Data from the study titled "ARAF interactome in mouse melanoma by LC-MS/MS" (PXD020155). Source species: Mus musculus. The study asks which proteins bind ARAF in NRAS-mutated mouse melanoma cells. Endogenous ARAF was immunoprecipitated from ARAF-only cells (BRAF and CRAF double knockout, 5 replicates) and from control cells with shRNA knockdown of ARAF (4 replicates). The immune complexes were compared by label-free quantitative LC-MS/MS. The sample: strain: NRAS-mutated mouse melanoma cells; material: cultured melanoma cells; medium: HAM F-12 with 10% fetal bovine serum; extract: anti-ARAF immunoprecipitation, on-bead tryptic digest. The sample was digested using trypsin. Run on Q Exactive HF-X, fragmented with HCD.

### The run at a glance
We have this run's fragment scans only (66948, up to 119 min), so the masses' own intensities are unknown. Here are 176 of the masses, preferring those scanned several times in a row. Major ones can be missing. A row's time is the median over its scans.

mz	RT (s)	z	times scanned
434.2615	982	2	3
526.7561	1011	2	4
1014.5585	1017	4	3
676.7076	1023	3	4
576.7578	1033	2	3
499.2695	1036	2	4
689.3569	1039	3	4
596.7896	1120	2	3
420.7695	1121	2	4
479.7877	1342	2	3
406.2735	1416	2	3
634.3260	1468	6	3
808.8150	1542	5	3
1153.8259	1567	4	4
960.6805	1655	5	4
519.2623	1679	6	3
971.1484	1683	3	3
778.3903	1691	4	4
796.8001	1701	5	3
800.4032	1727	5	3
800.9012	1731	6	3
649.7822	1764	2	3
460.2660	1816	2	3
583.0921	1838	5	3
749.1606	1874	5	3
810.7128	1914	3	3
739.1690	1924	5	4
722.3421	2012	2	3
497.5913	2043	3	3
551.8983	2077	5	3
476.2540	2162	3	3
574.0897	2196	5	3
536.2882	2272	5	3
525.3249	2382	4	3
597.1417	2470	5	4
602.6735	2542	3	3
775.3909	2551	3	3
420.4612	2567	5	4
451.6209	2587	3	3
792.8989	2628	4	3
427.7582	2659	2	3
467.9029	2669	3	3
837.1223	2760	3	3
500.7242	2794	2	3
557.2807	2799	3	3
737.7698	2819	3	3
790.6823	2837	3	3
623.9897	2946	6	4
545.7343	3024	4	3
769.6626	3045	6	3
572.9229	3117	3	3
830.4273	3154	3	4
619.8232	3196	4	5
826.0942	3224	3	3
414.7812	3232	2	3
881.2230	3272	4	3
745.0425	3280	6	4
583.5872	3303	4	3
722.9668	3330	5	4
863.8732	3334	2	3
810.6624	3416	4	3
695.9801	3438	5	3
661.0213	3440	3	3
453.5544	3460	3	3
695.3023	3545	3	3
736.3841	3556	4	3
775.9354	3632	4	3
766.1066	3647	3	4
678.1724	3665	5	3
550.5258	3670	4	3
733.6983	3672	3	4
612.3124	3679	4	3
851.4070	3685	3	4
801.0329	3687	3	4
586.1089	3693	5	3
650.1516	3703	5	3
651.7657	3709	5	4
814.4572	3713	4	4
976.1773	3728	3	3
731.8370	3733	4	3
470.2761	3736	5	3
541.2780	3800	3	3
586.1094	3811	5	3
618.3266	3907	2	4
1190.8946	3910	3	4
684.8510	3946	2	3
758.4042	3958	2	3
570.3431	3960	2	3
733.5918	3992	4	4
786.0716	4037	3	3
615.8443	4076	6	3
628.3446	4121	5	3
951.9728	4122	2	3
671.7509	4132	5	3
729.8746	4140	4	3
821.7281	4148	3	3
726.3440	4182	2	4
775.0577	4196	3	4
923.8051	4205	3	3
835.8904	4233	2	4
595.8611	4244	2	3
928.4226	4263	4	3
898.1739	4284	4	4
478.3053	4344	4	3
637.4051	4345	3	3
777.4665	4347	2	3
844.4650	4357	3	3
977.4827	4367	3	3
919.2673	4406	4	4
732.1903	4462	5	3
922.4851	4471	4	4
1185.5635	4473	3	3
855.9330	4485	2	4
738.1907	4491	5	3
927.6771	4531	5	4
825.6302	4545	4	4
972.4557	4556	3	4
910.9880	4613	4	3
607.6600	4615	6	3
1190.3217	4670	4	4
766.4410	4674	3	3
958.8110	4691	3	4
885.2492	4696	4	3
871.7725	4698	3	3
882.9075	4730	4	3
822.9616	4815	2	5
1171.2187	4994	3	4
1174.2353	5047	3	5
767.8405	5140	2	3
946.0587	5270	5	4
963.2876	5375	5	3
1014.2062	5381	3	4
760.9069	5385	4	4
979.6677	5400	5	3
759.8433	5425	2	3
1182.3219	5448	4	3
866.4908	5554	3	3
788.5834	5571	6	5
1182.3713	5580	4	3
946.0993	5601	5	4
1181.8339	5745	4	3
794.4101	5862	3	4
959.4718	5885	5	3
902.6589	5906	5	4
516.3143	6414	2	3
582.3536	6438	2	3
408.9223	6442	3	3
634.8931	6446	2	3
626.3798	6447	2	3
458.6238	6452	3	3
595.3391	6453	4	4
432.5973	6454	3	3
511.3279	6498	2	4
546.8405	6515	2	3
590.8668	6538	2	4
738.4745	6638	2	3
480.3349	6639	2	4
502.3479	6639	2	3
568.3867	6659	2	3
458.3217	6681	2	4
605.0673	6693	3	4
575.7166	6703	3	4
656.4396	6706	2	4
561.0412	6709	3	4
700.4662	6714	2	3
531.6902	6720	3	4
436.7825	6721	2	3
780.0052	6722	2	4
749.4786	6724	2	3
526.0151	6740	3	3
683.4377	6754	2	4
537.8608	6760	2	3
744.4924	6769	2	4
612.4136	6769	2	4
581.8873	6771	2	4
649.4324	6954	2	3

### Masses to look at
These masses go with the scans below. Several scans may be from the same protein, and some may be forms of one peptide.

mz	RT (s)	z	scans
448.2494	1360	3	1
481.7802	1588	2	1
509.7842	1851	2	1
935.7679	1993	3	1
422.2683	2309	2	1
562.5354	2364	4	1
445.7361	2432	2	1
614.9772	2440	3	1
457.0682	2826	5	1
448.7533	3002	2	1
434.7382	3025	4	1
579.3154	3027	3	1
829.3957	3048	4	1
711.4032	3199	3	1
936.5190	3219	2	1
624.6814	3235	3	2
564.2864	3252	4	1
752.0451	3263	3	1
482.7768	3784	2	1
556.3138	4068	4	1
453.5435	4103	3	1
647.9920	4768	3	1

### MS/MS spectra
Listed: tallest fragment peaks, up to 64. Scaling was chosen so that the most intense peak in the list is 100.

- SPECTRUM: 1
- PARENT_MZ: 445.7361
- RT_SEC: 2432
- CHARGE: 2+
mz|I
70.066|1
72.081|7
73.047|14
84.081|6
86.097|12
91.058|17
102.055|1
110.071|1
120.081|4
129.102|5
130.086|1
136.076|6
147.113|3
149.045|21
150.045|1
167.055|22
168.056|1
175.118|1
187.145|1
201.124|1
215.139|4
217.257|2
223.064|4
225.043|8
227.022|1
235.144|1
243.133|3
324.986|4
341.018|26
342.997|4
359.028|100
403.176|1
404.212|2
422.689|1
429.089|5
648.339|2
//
Peak assignments:
imm K-17	84.081
imm L/I	86.097
imm E	102.055
y1-18	129.102
y1-17	130.086
y1	147.113
a2	215.139
b2	243.133
y4	404.212
y6	648.339
Candidate peptides:
1. LEMLGAEK: good, 90%

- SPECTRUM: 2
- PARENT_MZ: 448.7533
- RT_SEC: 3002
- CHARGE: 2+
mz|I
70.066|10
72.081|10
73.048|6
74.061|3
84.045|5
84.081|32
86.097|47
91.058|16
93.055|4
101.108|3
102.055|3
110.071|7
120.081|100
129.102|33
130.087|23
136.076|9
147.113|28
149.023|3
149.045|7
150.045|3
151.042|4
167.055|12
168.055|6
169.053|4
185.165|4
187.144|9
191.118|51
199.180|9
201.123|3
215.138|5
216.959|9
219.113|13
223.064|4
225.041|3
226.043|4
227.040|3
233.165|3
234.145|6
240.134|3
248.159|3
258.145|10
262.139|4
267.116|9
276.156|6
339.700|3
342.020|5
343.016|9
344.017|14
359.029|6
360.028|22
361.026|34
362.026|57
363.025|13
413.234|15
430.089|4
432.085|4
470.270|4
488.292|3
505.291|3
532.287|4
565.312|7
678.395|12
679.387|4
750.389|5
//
Peak assignments:
imm K-17	84.081
imm L/I	86.097
imm K	101.108
imm F	120.081
y1-18	129.102
y1-17	130.087
y1	147.113
a2	191.118
b2	219.113
y2	262.139
y5(2+)	339.700
y6(2+)	413.234
b4	488.292
internal IRFD	532.287
y4	565.312
y5	678.395
b6	750.389
Candidate peptides:
1. AFIRFDK: firm, 98%

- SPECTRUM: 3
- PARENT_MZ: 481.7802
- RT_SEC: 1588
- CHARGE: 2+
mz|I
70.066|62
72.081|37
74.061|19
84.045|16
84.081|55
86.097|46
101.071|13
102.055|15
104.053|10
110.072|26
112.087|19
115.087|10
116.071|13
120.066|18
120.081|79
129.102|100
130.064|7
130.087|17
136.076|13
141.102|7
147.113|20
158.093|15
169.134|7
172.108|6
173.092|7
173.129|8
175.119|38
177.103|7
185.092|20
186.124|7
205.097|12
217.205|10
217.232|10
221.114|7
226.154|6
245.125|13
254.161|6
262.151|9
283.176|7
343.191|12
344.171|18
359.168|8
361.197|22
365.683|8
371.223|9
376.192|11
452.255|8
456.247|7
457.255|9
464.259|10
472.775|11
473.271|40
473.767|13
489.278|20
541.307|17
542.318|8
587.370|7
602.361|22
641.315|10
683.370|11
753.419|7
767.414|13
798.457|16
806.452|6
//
Peak assignments:
imm L/I	86.097
imm R-17	112.087
imm F	120.081
y1-17	158.093
y1	175.119
a2	177.103
b2	205.097
y2-17	245.125
y2	262.151
b3-18	343.191
b3-17	344.171
y3-17	359.168
b3	361.197
y6-17(2+)	371.223
y3	376.192
b4-17	457.255
parent-18(2+)	472.775
parent-17(2+)	473.271
y4	489.278
b5	587.370
y5	602.361
y7-17	798.457
Candidate peptides:
1. FGRIINSR: firm, 99%

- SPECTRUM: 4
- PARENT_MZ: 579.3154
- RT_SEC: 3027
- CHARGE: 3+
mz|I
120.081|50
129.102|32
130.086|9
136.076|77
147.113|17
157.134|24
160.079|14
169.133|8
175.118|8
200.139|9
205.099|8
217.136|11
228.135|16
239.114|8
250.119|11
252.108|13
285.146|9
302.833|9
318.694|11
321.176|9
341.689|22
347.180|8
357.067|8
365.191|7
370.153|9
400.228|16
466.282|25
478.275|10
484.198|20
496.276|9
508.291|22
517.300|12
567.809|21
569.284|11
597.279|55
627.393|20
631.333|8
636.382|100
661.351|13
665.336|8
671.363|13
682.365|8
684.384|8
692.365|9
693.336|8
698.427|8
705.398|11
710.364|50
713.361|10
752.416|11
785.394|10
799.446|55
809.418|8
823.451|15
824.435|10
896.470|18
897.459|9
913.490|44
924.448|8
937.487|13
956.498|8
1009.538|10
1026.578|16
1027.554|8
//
Peak assignments:
y1-18	129.102
y1-17	130.086
imm Y	136.076
y1	147.113
internal NL-28	200.139
a2	205.099
internal NL	228.135
internal TH	239.114
internal HN	252.108
y5(2+)	318.694
internal HNL	365.191
b3	370.153
y6(2+)	400.228
y3	466.282
internal HNLL	478.275
b4	484.198
a5	569.284
b5	597.279
y5	636.382
b6-17	693.336
b6	710.364
y12(2+)	752.416
y6	799.446
b7	823.451
y7-17	896.470
y7	913.490
b8	937.487
y8-17	1009.538
y8	1026.578
Candidate peptides:
1. MTHNLLLNYGLYRK: firm, 99%

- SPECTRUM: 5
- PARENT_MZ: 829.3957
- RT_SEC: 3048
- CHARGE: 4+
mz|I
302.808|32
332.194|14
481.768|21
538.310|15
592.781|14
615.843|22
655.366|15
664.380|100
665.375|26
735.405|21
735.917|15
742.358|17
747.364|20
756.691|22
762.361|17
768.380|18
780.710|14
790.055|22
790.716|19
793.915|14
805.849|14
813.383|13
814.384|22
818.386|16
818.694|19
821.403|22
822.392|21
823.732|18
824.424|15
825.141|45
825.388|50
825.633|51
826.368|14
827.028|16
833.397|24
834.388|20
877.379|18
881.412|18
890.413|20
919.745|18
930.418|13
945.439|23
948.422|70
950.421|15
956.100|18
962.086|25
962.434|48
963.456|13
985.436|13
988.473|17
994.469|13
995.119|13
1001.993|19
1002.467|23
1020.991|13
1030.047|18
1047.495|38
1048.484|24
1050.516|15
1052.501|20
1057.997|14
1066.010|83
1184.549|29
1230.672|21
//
Peak assignments:
y3	332.194
y11(2+)	592.781
b17(3+)	756.691
y7	762.361
y14-18(2+)	768.380
parent-17(4+)	825.141
parent-17(4+) M+1	825.388
parent-17(4+) M+2	825.633
y8	833.397
b13(2+)	881.412
y9-18	930.418
b14(2+)	945.439
y9	948.422
y17(2+)	994.469
b24(3+)	995.119
b15(2+)	1001.993
y10	1047.495
b16(2+)	1066.010
y11	1184.549
Candidate peptides:
1. EDLQRYHNRDTWFQLQHVDADSEVQGK: good, 90%

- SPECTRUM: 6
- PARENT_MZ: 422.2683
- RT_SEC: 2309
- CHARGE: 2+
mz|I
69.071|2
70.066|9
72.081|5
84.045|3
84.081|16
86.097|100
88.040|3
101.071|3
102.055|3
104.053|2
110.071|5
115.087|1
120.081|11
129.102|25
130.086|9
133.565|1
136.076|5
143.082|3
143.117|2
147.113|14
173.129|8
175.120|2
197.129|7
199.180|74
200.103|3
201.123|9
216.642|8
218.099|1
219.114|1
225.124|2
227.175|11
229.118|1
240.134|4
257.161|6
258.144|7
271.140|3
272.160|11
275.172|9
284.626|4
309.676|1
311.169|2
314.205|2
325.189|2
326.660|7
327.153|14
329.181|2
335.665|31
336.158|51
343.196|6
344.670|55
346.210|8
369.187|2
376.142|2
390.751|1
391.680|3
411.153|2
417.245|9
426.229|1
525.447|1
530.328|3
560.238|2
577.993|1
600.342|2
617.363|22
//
Peak assignments:
imm Q-17	84.045
imm K-17	84.081
imm L/I	86.097
imm Q	101.071
internal AA-28	115.087
y1-18	129.102
y1-17	130.086
internal AA	143.082
y1	147.113
internal IS-28	173.129
a2	199.180
internal AQ	200.103
internal IS	201.123
b2	227.175
y2-18	257.161
y2-17	258.144
internal AAQ	271.140
internal SLA	272.160
y2	275.172
b3	314.205
y3-17	329.181
internal SLAA	343.196
y3	346.210
y4	417.245
y5	530.328
y6-17	600.342
y6	617.363
Candidate peptides:
1. LISLAAQK: firm, 99%

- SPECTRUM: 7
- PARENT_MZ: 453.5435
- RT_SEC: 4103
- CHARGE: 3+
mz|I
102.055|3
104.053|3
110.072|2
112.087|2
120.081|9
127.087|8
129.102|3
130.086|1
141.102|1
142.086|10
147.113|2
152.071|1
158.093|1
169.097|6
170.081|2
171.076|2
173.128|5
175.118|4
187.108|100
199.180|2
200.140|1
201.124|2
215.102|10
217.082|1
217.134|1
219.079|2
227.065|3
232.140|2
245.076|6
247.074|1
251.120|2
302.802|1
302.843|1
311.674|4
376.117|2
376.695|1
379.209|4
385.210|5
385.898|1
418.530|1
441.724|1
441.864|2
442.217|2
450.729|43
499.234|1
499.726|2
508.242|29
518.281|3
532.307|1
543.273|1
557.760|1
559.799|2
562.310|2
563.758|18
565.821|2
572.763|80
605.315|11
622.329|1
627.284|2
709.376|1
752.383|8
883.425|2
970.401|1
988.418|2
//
Peak assignments:
imm E	102.055
imm M	104.053
imm R-17	112.087
imm F	120.081
y1-17	158.093
y1	175.118
a2	187.108
b2	215.102
internal ED-28	217.082
internal DM-28	219.079
internal ED-18	227.065
y2	232.140
internal ED	245.076
internal DM	247.074
y5(2+)	311.674
internal EDM	376.117
y6-17(2+)	376.695
y3	379.209
y6(2+)	385.210
y7-18(2+)	441.724
y7-17(2+)	442.217
y7(2+)	450.729
y8-18(2+)	499.234
y8-17(2+)	499.726
y8(2+)	508.242
y4-17	518.281
y9-18(2+)	563.758
y9(2+)	572.763
y5-17	605.315
y6-17	752.383
y7-17	883.425
Candidate peptides:
1. DVEDMFSRFGR: firm, 99%

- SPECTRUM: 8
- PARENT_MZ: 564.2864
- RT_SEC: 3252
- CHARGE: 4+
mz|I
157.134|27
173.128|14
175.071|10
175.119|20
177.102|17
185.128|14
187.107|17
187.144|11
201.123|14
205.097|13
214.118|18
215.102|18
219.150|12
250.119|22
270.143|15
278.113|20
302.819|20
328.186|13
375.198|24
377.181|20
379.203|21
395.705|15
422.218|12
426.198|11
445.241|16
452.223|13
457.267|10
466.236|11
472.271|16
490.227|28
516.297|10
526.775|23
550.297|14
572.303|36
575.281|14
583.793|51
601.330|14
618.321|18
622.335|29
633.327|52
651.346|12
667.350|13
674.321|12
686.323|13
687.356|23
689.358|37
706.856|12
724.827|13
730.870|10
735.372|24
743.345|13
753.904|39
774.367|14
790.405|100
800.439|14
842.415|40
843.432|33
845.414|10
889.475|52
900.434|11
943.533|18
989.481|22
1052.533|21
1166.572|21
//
Peak assignments:
internal SL-28	173.128
y1	175.119
internal GF-28	177.102
internal SL	201.123
internal GF	205.097
internal VN	214.118
internal NY-28	250.119
internal NY	278.113
y3	375.198
internal VNY	377.181
y7(2+)	395.705
y8(2+)	445.241
b5	452.223
y4	490.227
y9(2+)	526.775
y10-17(2+)	575.281
y10(2+)	583.793
y5	618.321
b7	622.335
y11(2+)	633.327
b13-18(2+)	674.321
y6	689.358
y12(2+)	706.856
y13(2+)	735.372
y7	790.405
b9	842.415
y15(2+)	845.414
y8	889.475
b10	989.481
y9	1052.533
y10	1166.572
Candidate peptides:
1. VAGHSLGYGFVNYVTAKDAER: firm, 99%

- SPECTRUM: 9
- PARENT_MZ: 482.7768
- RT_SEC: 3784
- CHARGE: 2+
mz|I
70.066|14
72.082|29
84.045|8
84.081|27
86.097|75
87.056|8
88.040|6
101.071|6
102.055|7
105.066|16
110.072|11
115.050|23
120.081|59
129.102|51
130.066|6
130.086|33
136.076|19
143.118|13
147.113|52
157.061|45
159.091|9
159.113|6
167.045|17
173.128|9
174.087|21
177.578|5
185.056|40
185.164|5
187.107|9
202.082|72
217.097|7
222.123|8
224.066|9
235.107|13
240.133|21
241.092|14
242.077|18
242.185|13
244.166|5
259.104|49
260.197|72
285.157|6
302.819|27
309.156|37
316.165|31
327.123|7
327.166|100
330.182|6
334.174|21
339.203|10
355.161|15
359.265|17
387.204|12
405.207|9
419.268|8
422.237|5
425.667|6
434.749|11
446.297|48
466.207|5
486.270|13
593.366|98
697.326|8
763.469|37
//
Peak assignments:
imm V	72.082
imm K-17	84.081
imm L/I	86.097
imm N	87.056
imm F	120.081
y1-18	129.102
y1-17	130.086
y1	147.113
internal SV-28	159.113
a2	174.087
b2-17	185.056
internal SV	187.107
b2	202.082
internal FS-18	217.097
internal FS	235.107
b3-18	241.092
b3-17	242.077
y2-18	242.185
b3	259.104
y2	260.197
internal NGL	285.157
internal FSV-18	316.165
internal FSV	334.174
b4-17	355.161
y3	359.265
y4	446.297
y5	593.366
y7	763.469
Candidate peptides:
1. SNGLFSVLK: firm, 99%

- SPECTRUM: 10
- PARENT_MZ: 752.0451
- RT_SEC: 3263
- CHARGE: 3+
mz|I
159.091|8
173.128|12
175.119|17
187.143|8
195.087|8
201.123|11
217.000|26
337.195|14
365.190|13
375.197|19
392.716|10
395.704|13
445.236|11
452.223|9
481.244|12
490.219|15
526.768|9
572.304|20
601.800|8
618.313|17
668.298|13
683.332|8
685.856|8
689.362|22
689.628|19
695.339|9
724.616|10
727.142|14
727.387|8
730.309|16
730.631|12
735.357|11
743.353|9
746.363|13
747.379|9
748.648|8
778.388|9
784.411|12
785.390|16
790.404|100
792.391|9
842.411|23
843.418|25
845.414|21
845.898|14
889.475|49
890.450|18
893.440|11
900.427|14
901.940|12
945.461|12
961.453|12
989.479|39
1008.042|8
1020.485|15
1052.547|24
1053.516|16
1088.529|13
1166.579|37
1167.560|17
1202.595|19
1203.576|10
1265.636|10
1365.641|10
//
Same neutral mass as scan 8, at another charge and at about the same time. The peaks in common include scan 8's y7, y7(2+), y8, y8(2+), y9, y9(2+), y10 and y15(2+).
Peak assignments:
internal SL-28	173.128
y1	175.119
internal GH	195.087
internal SL	201.123
a4	337.195
b4	365.190
y3	375.197
y7(2+)	395.704
y8(2+)	445.236
b5	452.223
y4	490.219
y9(2+)	526.768
b12(2+)	601.800
y5	618.313
b13(2+)	683.332
y6	689.362
y19(3+)	695.339
parent-17(3+)	746.363
b8	785.390
y7	790.404
b9	842.411
y15(2+)	845.414
y8	889.475
y16-17(2+)	893.440
y16(2+)	901.940
y17(2+)	945.461
b10	989.479
y9	1052.547
y10	1166.579
b12	1202.595
y11	1265.636
b13	1365.641
Candidate peptides:
1. VAGHSLGYGFVNYVTAKDAER: firm, 99%

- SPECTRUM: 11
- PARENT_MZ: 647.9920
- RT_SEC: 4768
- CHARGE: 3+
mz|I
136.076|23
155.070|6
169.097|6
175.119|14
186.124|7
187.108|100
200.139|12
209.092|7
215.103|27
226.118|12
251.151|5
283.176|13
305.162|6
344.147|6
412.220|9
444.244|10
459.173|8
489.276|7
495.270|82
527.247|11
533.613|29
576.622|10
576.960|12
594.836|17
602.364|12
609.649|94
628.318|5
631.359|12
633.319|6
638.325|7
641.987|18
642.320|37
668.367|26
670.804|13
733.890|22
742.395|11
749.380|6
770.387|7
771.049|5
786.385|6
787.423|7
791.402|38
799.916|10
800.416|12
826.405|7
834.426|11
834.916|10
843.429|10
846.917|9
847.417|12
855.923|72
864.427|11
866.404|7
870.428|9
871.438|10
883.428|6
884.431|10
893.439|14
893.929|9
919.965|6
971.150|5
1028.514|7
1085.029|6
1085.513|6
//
Relative to scan 7, the neutral mass is about 583.35 Da heavier. Recurring here: scan 7's b2 and y1. Moved by the same mass, divided by the ion's charge: that scan's y7(2+) to 742.395 (y12(2+) here), y8(2+) to 799.916 (y13(2+) here), y9(2+) to 864.427 (y14(2+) here).
Peak assignments:
y1	175.119
a2	187.108
b2	215.103
b3	344.147
b4	459.173
y4	489.276
y13(3+)	533.613
y10-17(2+)	594.836
y5	602.364
y15(3+)	609.649
parent-18(3+)	641.987
parent-17(3+)	642.320
y11-17(2+)	668.367
b11(2+)	670.804
y12-17(2+)	733.890
y12(2+)	742.395
y13-17(2+)	791.402
y13(2+)	799.916
y13(2+) M+1	800.416
y14-17(2+)	855.923
y14(2+)	864.427
b15(2+)	884.431
Candidate peptides:
1. DVEDMFSRFGRIINSR: good, 90%

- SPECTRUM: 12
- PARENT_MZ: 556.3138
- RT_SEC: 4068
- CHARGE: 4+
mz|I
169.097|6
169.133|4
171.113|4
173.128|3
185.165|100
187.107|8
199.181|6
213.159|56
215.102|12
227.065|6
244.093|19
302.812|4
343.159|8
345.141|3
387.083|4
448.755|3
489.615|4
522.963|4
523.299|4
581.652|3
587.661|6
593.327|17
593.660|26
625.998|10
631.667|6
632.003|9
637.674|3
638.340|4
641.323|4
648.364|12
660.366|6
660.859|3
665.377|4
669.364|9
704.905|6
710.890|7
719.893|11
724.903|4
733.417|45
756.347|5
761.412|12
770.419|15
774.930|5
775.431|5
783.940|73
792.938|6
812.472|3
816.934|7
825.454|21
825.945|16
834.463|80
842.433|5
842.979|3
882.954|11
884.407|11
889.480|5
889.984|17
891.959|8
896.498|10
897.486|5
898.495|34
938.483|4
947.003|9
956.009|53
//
Peak assignments:
internal GL	171.113
a2	185.165
internal VD-28	187.107
b2	213.159
internal VD	215.102
internal DQ	244.093
internal VDQ	343.159
internal DQT	345.141
y7(2+)	448.755
y14(3+)	522.963
y14(3+) M+1	523.299
y17(3+)	637.674
y11(2+)	648.364
y12(2+)	704.905
y13-17(2+)	724.903
y13(2+)	733.417
y14-18(2+)	774.930
y14-17(2+)	775.431
y14(2+)	783.940
y6	825.454
y15-17(2+)	825.945
y15(2+)	834.463
y16-18(2+)	889.480
y16-17(2+)	889.984
y7	896.498
y16(2+)	898.495
y17-18(2+)	947.003
y17(2+)	956.009
Candidate peptides:
1. VLVDQTTGLSRGVAFIRFDK: firm, 99%

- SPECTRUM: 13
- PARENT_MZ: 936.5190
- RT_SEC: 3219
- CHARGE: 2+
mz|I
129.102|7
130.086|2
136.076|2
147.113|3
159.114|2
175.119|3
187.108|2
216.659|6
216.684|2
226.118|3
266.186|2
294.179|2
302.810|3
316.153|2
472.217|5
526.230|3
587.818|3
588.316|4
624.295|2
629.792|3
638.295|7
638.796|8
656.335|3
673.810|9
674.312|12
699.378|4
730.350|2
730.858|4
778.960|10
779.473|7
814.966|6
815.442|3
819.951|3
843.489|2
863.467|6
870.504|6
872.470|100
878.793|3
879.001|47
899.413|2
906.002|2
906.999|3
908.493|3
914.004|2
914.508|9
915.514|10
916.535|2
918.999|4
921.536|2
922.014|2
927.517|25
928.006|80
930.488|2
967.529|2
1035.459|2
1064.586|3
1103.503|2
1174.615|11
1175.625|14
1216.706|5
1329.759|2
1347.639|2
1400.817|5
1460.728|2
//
Peak assignments:
y1-18	129.102
y1-17	130.086
y1	147.113
b4	472.217
b5-17	526.230
b6	656.335
b13(2+)	699.378
y14(2+)	778.960
b15(2+)	819.951
y15(2+)	843.489
b16(2+)	863.467
y16-17(2+)	870.504
y16(2+)	879.001
parent-18(2+)	927.517
parent-17(2+)	928.006
y11	1216.706
y13	1400.817
Candidate peptides:
1. DAERAISTLNGLRLQSK: firm, 99%

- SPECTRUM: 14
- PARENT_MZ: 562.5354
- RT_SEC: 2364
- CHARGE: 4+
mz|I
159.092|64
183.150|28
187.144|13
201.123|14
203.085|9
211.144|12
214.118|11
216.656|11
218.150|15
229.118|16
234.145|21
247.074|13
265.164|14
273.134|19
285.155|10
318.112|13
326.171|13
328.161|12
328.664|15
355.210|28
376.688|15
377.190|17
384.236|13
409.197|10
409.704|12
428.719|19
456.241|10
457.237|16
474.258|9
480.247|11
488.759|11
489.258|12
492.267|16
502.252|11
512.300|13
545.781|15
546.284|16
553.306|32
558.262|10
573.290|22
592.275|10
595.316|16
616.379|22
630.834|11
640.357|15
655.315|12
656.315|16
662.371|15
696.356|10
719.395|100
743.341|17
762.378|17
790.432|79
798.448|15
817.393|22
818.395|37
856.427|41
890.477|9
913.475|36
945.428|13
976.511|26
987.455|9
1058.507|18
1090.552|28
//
Peak assignments:
imm W	159.092
y2-17	201.123
internal MA	203.085
internal VN	214.118
y2	218.150
internal DM	247.074
internal AVN	285.155
internal DMA	318.112
y9(3+)	326.171
y3	355.210
b3	384.236
b7(2+)	428.719
y4-18	474.258
y9-17(2+)	480.247
y9(2+)	488.759
y9(2+) M+1	489.258
y4	492.267
b4	512.300
y10(2+)	545.781
y10(2+) M+1	546.284
y11(2+)	595.316
y12(2+)	630.834
b5	640.357
y6	662.371
y13(2+)	696.356
y7	719.395
y8	790.432
b7	856.427
y9	976.511
b8	987.455
b9	1058.507
y10	1090.552
Candidate peptides:
1. LNRQQTDMAVNWAGGLHHAK: firm, 99%

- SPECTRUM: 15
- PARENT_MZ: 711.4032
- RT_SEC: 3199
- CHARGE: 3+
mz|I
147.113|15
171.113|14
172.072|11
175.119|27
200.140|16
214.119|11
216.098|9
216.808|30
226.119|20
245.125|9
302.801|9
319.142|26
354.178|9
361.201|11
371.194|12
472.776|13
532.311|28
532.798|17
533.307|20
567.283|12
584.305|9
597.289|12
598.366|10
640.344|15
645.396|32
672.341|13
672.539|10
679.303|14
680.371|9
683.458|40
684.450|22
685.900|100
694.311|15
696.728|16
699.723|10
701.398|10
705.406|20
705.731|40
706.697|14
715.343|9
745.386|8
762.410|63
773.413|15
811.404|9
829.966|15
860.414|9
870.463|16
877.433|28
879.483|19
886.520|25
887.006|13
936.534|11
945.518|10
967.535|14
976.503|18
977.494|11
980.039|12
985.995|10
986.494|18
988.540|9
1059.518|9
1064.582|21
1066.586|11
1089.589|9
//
Peak assignments:
internal GL	171.113
y1	175.119
y2-17	245.125
b3	361.201
b8(2+)	472.776
y5	533.307
b12(2+)	685.900
b6	701.398
parent-18(3+)	705.406
parent-17(3+)	705.731
y7-17	745.386
y7	762.410
y14(2+)	773.413
y15(2+)	829.966
y8-17	860.414
y8	877.433
b16(2+)	879.483
y16(2+)	886.520
y9	976.503
y10	1089.589
Candidate peptides:
1. FGRIINSRVLVDQTTGLSR: firm, 99%

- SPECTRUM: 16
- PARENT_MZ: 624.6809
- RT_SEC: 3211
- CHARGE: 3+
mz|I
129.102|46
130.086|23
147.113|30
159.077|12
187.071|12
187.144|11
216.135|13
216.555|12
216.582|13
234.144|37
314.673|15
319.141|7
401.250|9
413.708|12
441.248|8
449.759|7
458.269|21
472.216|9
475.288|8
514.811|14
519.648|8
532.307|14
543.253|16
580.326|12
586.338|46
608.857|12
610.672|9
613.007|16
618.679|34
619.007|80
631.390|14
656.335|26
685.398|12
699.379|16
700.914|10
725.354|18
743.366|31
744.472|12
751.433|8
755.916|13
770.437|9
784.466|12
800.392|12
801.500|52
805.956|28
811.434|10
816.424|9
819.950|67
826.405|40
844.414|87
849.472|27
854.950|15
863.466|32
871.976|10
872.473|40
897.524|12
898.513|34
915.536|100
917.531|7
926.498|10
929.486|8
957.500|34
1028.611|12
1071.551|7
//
The same neutral mass as scan 13, at another charge and at about the same time. The peaks in common include that scan's b4, b6, b13(2+), b15(2+), b16(2+) and y1.
Peak assignments:
y1-18	129.102
y1-17	130.086
y1	147.113
a2	159.077
b2	187.071
y2-18	216.135
y2	234.144
y7(2+)	401.250
b8-18(2+)	413.708
y8-17(2+)	449.759
y8(2+)	458.269
b4	472.216
y4	475.288
y9(2+)	514.811
y14(3+)	519.648
b5	543.253
y16(3+)	586.338
y11(2+)	608.857
parent-18(3+)	618.679
parent-17(3+)	619.007
y5	631.390
b6	656.335
b13(2+)	699.379
y13(2+)	700.914
b7-18	725.354
b7	743.366
y6	744.472
b14(2+)	755.916
y7-17	784.466
y7	801.500
b15-17(2+)	811.434
a8	816.424
b15(2+)	819.950
b8-18	826.405
b8	844.414
b16-17(2+)	854.950
b16(2+)	863.466
y8-18	897.524
y8-17	898.513
y8	915.536
b9	957.500
y9	1028.611
b10	1071.551
Candidate peptides:
1. DAERAISTLNGLRLQSK: firm, 99%

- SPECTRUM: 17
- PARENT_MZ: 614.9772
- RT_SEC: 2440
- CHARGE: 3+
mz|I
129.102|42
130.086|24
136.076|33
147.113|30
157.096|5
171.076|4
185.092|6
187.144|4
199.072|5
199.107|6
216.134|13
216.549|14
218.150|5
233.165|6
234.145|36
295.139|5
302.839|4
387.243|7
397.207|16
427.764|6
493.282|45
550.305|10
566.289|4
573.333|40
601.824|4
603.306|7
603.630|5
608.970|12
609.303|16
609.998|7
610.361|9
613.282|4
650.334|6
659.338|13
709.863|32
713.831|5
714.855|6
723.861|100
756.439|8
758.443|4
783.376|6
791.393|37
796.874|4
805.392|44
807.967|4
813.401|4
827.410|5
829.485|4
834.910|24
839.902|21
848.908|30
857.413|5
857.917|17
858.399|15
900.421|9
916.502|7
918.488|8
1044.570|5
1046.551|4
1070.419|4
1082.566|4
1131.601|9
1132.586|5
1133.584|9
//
Peak assignments:
y1-18	129.102
y1-17	130.086
imm Y	136.076
y1	147.113
y3(2+)	199.107
y2-18	216.134
a2	233.165
y2	234.145
b6(2+)	387.243
y3	397.207
b8(2+)	493.282
b9(2+)	550.305
parent-18(3+)	608.970
parent-17(3+)	609.303
y5	613.282
b11-18(2+)	650.334
b11(2+)	659.338
y12(2+)	713.831
b12-18(2+)	714.855
b12(2+)	723.861
y13-17(2+)	783.376
b13-17(2+)	796.874
b13(2+)	805.392
b14-18(2+)	839.902
b14(2+)	848.908
b9-17	1082.566
Candidate peptides:
1. FLRSIRPDNMSEYSK: firm, 99%

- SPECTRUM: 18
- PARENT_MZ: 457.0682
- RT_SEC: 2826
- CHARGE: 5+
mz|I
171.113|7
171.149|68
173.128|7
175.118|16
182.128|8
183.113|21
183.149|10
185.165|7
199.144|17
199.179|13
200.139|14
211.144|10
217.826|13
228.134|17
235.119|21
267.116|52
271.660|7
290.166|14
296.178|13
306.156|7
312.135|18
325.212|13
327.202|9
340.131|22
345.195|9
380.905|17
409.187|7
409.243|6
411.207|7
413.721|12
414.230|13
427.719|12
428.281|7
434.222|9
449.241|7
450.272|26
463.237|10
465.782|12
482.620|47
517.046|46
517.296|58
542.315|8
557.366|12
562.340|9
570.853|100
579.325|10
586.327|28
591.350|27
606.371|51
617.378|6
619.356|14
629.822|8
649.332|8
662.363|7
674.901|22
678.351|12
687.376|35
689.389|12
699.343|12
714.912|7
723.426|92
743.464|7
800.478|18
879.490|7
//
Peak assignments: none
Candidate peptides: no reliable match

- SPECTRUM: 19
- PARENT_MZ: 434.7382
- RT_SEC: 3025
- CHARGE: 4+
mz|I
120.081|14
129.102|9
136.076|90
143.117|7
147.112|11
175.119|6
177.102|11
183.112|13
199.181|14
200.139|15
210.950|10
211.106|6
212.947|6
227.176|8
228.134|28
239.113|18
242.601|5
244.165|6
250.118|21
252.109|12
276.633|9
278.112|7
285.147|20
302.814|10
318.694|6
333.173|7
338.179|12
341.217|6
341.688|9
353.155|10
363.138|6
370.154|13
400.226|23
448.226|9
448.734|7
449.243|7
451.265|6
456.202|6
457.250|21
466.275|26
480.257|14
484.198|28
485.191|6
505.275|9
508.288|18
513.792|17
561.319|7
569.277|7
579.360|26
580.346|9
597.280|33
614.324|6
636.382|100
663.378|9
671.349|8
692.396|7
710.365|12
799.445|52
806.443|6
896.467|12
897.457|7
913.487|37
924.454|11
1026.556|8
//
The same neutral mass as scan 4, at another charge and at about the same time. The peaks in common include scan 4's b6, y1, y3, y5, y5(2+), y6, y6(2+) and y7.
Peak assignments:
y1-18	129.102
imm Y	136.076
y1	147.112
internal LL-28	199.181
internal NL-28	200.139
internal LL	227.176
internal NL	228.134
internal TH	239.113
b4(2+)	242.601
internal NY-28	250.118
internal HN	252.109
internal NY	278.112
y5(2+)	318.694
internal NLL	341.217
internal THN	353.155
b3	370.154
y6(2+)	400.226
y7-17(2+)	448.734
y3-17	449.243
a4	456.202
y7(2+)	457.250
y3	466.275
b4	484.198
y8-17(2+)	505.275
y8(2+)	513.792
y4	579.360
b5	597.280
y5	636.382
b6	710.365
y6	799.445
y7-17	896.467
y7	913.487
Candidate peptides:
1. MTHNLLLNYGLYRK: firm, 99%

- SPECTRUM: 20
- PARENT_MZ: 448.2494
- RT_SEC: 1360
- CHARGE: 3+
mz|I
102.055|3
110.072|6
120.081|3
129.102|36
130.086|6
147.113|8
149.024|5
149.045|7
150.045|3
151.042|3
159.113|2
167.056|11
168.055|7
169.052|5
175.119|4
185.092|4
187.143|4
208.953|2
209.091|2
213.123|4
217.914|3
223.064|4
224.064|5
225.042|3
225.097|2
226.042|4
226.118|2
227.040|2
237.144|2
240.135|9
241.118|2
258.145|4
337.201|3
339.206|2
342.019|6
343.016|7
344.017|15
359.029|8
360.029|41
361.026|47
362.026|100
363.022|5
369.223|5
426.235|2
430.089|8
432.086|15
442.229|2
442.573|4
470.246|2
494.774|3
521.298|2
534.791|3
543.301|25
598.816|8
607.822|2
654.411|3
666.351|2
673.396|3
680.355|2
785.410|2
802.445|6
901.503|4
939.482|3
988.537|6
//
Peak assignments:
imm E	102.055
y1-18	129.102
y1-17	130.086
y1	147.113
b2-18	240.135
b2-17	241.118
b2	258.145
y5(2+)	337.201
b4	442.229
parent-17(3+)	442.573
y8(2+)	494.774
b9(2+)	534.791
y9(2+)	543.301
b10(2+)	598.816
y10(2+)	607.822
y5	673.396
y6-17	785.410
y6	802.445
y7	901.503
y8	988.537
Candidate peptides:
1. KEPSVEERLQK: firm, 99%

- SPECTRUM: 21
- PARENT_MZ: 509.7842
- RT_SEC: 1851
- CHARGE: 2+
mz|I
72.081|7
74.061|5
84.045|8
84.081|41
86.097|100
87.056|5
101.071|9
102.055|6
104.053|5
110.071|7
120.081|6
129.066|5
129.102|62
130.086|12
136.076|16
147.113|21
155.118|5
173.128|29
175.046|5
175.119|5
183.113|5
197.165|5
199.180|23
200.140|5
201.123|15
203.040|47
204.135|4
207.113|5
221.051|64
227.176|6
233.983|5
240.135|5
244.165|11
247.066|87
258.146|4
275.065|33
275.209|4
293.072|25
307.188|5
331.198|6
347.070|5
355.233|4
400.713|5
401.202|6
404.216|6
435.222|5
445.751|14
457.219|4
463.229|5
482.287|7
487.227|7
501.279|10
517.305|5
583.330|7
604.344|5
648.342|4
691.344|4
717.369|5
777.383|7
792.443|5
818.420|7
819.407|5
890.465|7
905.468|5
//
Compared with scan 1, this peptide measures about 128.10 Da heavier. Recurring here: that scan's y1, y4 and y6.
Peak assignments:
imm E-18	84.045
imm K-17	84.081
imm L/I	86.097
imm E	102.055
imm M	104.053
y1-18	129.102
y1-17	130.086
y1	147.113
y2-18	258.146
y4	404.216
parent-17(2+)	501.279
y5	517.305
y6	648.342
y7	777.383
y8	890.465
Candidate peptides:
1. KLEMLGAEK: firm, 99%

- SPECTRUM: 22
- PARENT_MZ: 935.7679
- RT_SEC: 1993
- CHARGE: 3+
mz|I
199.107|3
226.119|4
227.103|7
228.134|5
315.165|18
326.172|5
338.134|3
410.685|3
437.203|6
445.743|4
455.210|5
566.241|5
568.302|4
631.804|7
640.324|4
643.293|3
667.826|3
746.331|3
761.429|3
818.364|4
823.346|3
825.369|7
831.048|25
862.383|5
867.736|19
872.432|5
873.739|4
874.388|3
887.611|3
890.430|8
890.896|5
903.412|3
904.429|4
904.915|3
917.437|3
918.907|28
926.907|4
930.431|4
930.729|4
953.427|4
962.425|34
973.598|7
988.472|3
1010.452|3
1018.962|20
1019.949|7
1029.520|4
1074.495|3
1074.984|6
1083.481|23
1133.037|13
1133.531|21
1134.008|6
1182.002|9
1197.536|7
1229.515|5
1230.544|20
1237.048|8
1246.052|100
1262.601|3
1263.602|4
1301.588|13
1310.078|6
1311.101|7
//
Peak assignments:
internal PE-28	199.107
internal QP	226.119
internal PE	227.103
internal VQ	228.134
b3	315.165
internal PEV	326.172
y8(2+)	445.743
internal PEVE	455.210
y12(2+)	631.804
b6	640.324
y15(2+)	746.331
y7	761.429
y17(2+)	818.364
y26(3+)	831.048
y20(2+)	918.907
y21-18(2+)	953.427
y21(2+)	962.425
y9-17	988.472
y22-17(2+)	1010.452
y22(2+)	1018.962
y23-18(2+)	1074.495
y23-17(2+)	1074.984
y23(2+)	1083.481
y24(2+)	1133.037
y24(2+) M+1	1133.531
y25(2+)	1197.536
y26-18(2+)	1237.048
y26(2+)	1246.052
y12	1262.601
y12 M+1	1263.602
y27-17(2+)	1301.588
y27(2+)	1310.078
Candidate peptides:
1. SVQPEVELSGGSGSGGDEGADESRGASRK: good, 90%

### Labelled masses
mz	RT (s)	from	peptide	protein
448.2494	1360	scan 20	KEPSVEERLQK	Hdgfl2
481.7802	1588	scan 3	FGRIINSR	Elavl1
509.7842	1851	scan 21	KLEMLGAEK	Med20
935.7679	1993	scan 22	SVQPEVELSGGSGSGGDEGADESRGASRK	Nav1
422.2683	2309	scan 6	LISLAAQK	Taf10
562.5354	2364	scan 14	LNRQQTDMAVNWAGGLHHAK	Hdac2
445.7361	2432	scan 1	LEMLGAEK	Med20
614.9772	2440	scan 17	FLRSIRPDNMSEYSK	Hdac2 (or a close relative)
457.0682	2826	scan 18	unknown	-
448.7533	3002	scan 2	AFIRFDK	Elavl1
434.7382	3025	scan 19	MTHNLLLNYGLYRK	Hdac2 (or a close relative)
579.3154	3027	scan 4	MTHNLLLNYGLYRK	Hdac2 (or a close relative)
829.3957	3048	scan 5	EDLQRYHNRDTWFQLQHVDADSEVQGK	Rasa3
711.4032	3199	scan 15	FGRIINSRVLVDQTTGLSR	Elavl1
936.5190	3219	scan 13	DAERAISTLNGLRLQSK	Elavl1
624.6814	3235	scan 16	DAERAISTLNGLRLQSK	Elavl1
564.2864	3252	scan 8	VAGHSLGYGFVNYVTAKDAER	Elavl1
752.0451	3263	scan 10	VAGHSLGYGFVNYVTAKDAER	Elavl1
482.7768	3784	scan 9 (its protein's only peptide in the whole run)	SNGLFSVLK	Hectd4 (rests on one peptide)
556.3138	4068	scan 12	VLVDQTTGLSRGVAFIRFDK	Elavl1
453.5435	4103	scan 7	DVEDMFSRFGR	Elavl1
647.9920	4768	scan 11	DVEDMFSRFGRIINSR	Elavl1

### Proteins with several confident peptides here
- Scans 1 and 21: 2 peptides of Mediator of RNA polymerase II transcription subunit 20 (Med20, Q9R0X0). These scans cover residues 27-35 of its 212 residues.
- Scans 2, 3, 7, 8, 10, 11, 12, 13, 15 and 16: 8 peptides of ELAV-like protein 1 (Elavl1, P70372). These scans cover residues 56-89 and 121-156 of its 326 residues.
- Scans 4, 14, 17 and 19: 3 peptides of Histone deacetylase 2 (Hdac2, P70288). These scans cover residues 38-51, 76-90 and 125-144 of its 488 residues. 2 of the peptides could also come from a close relative.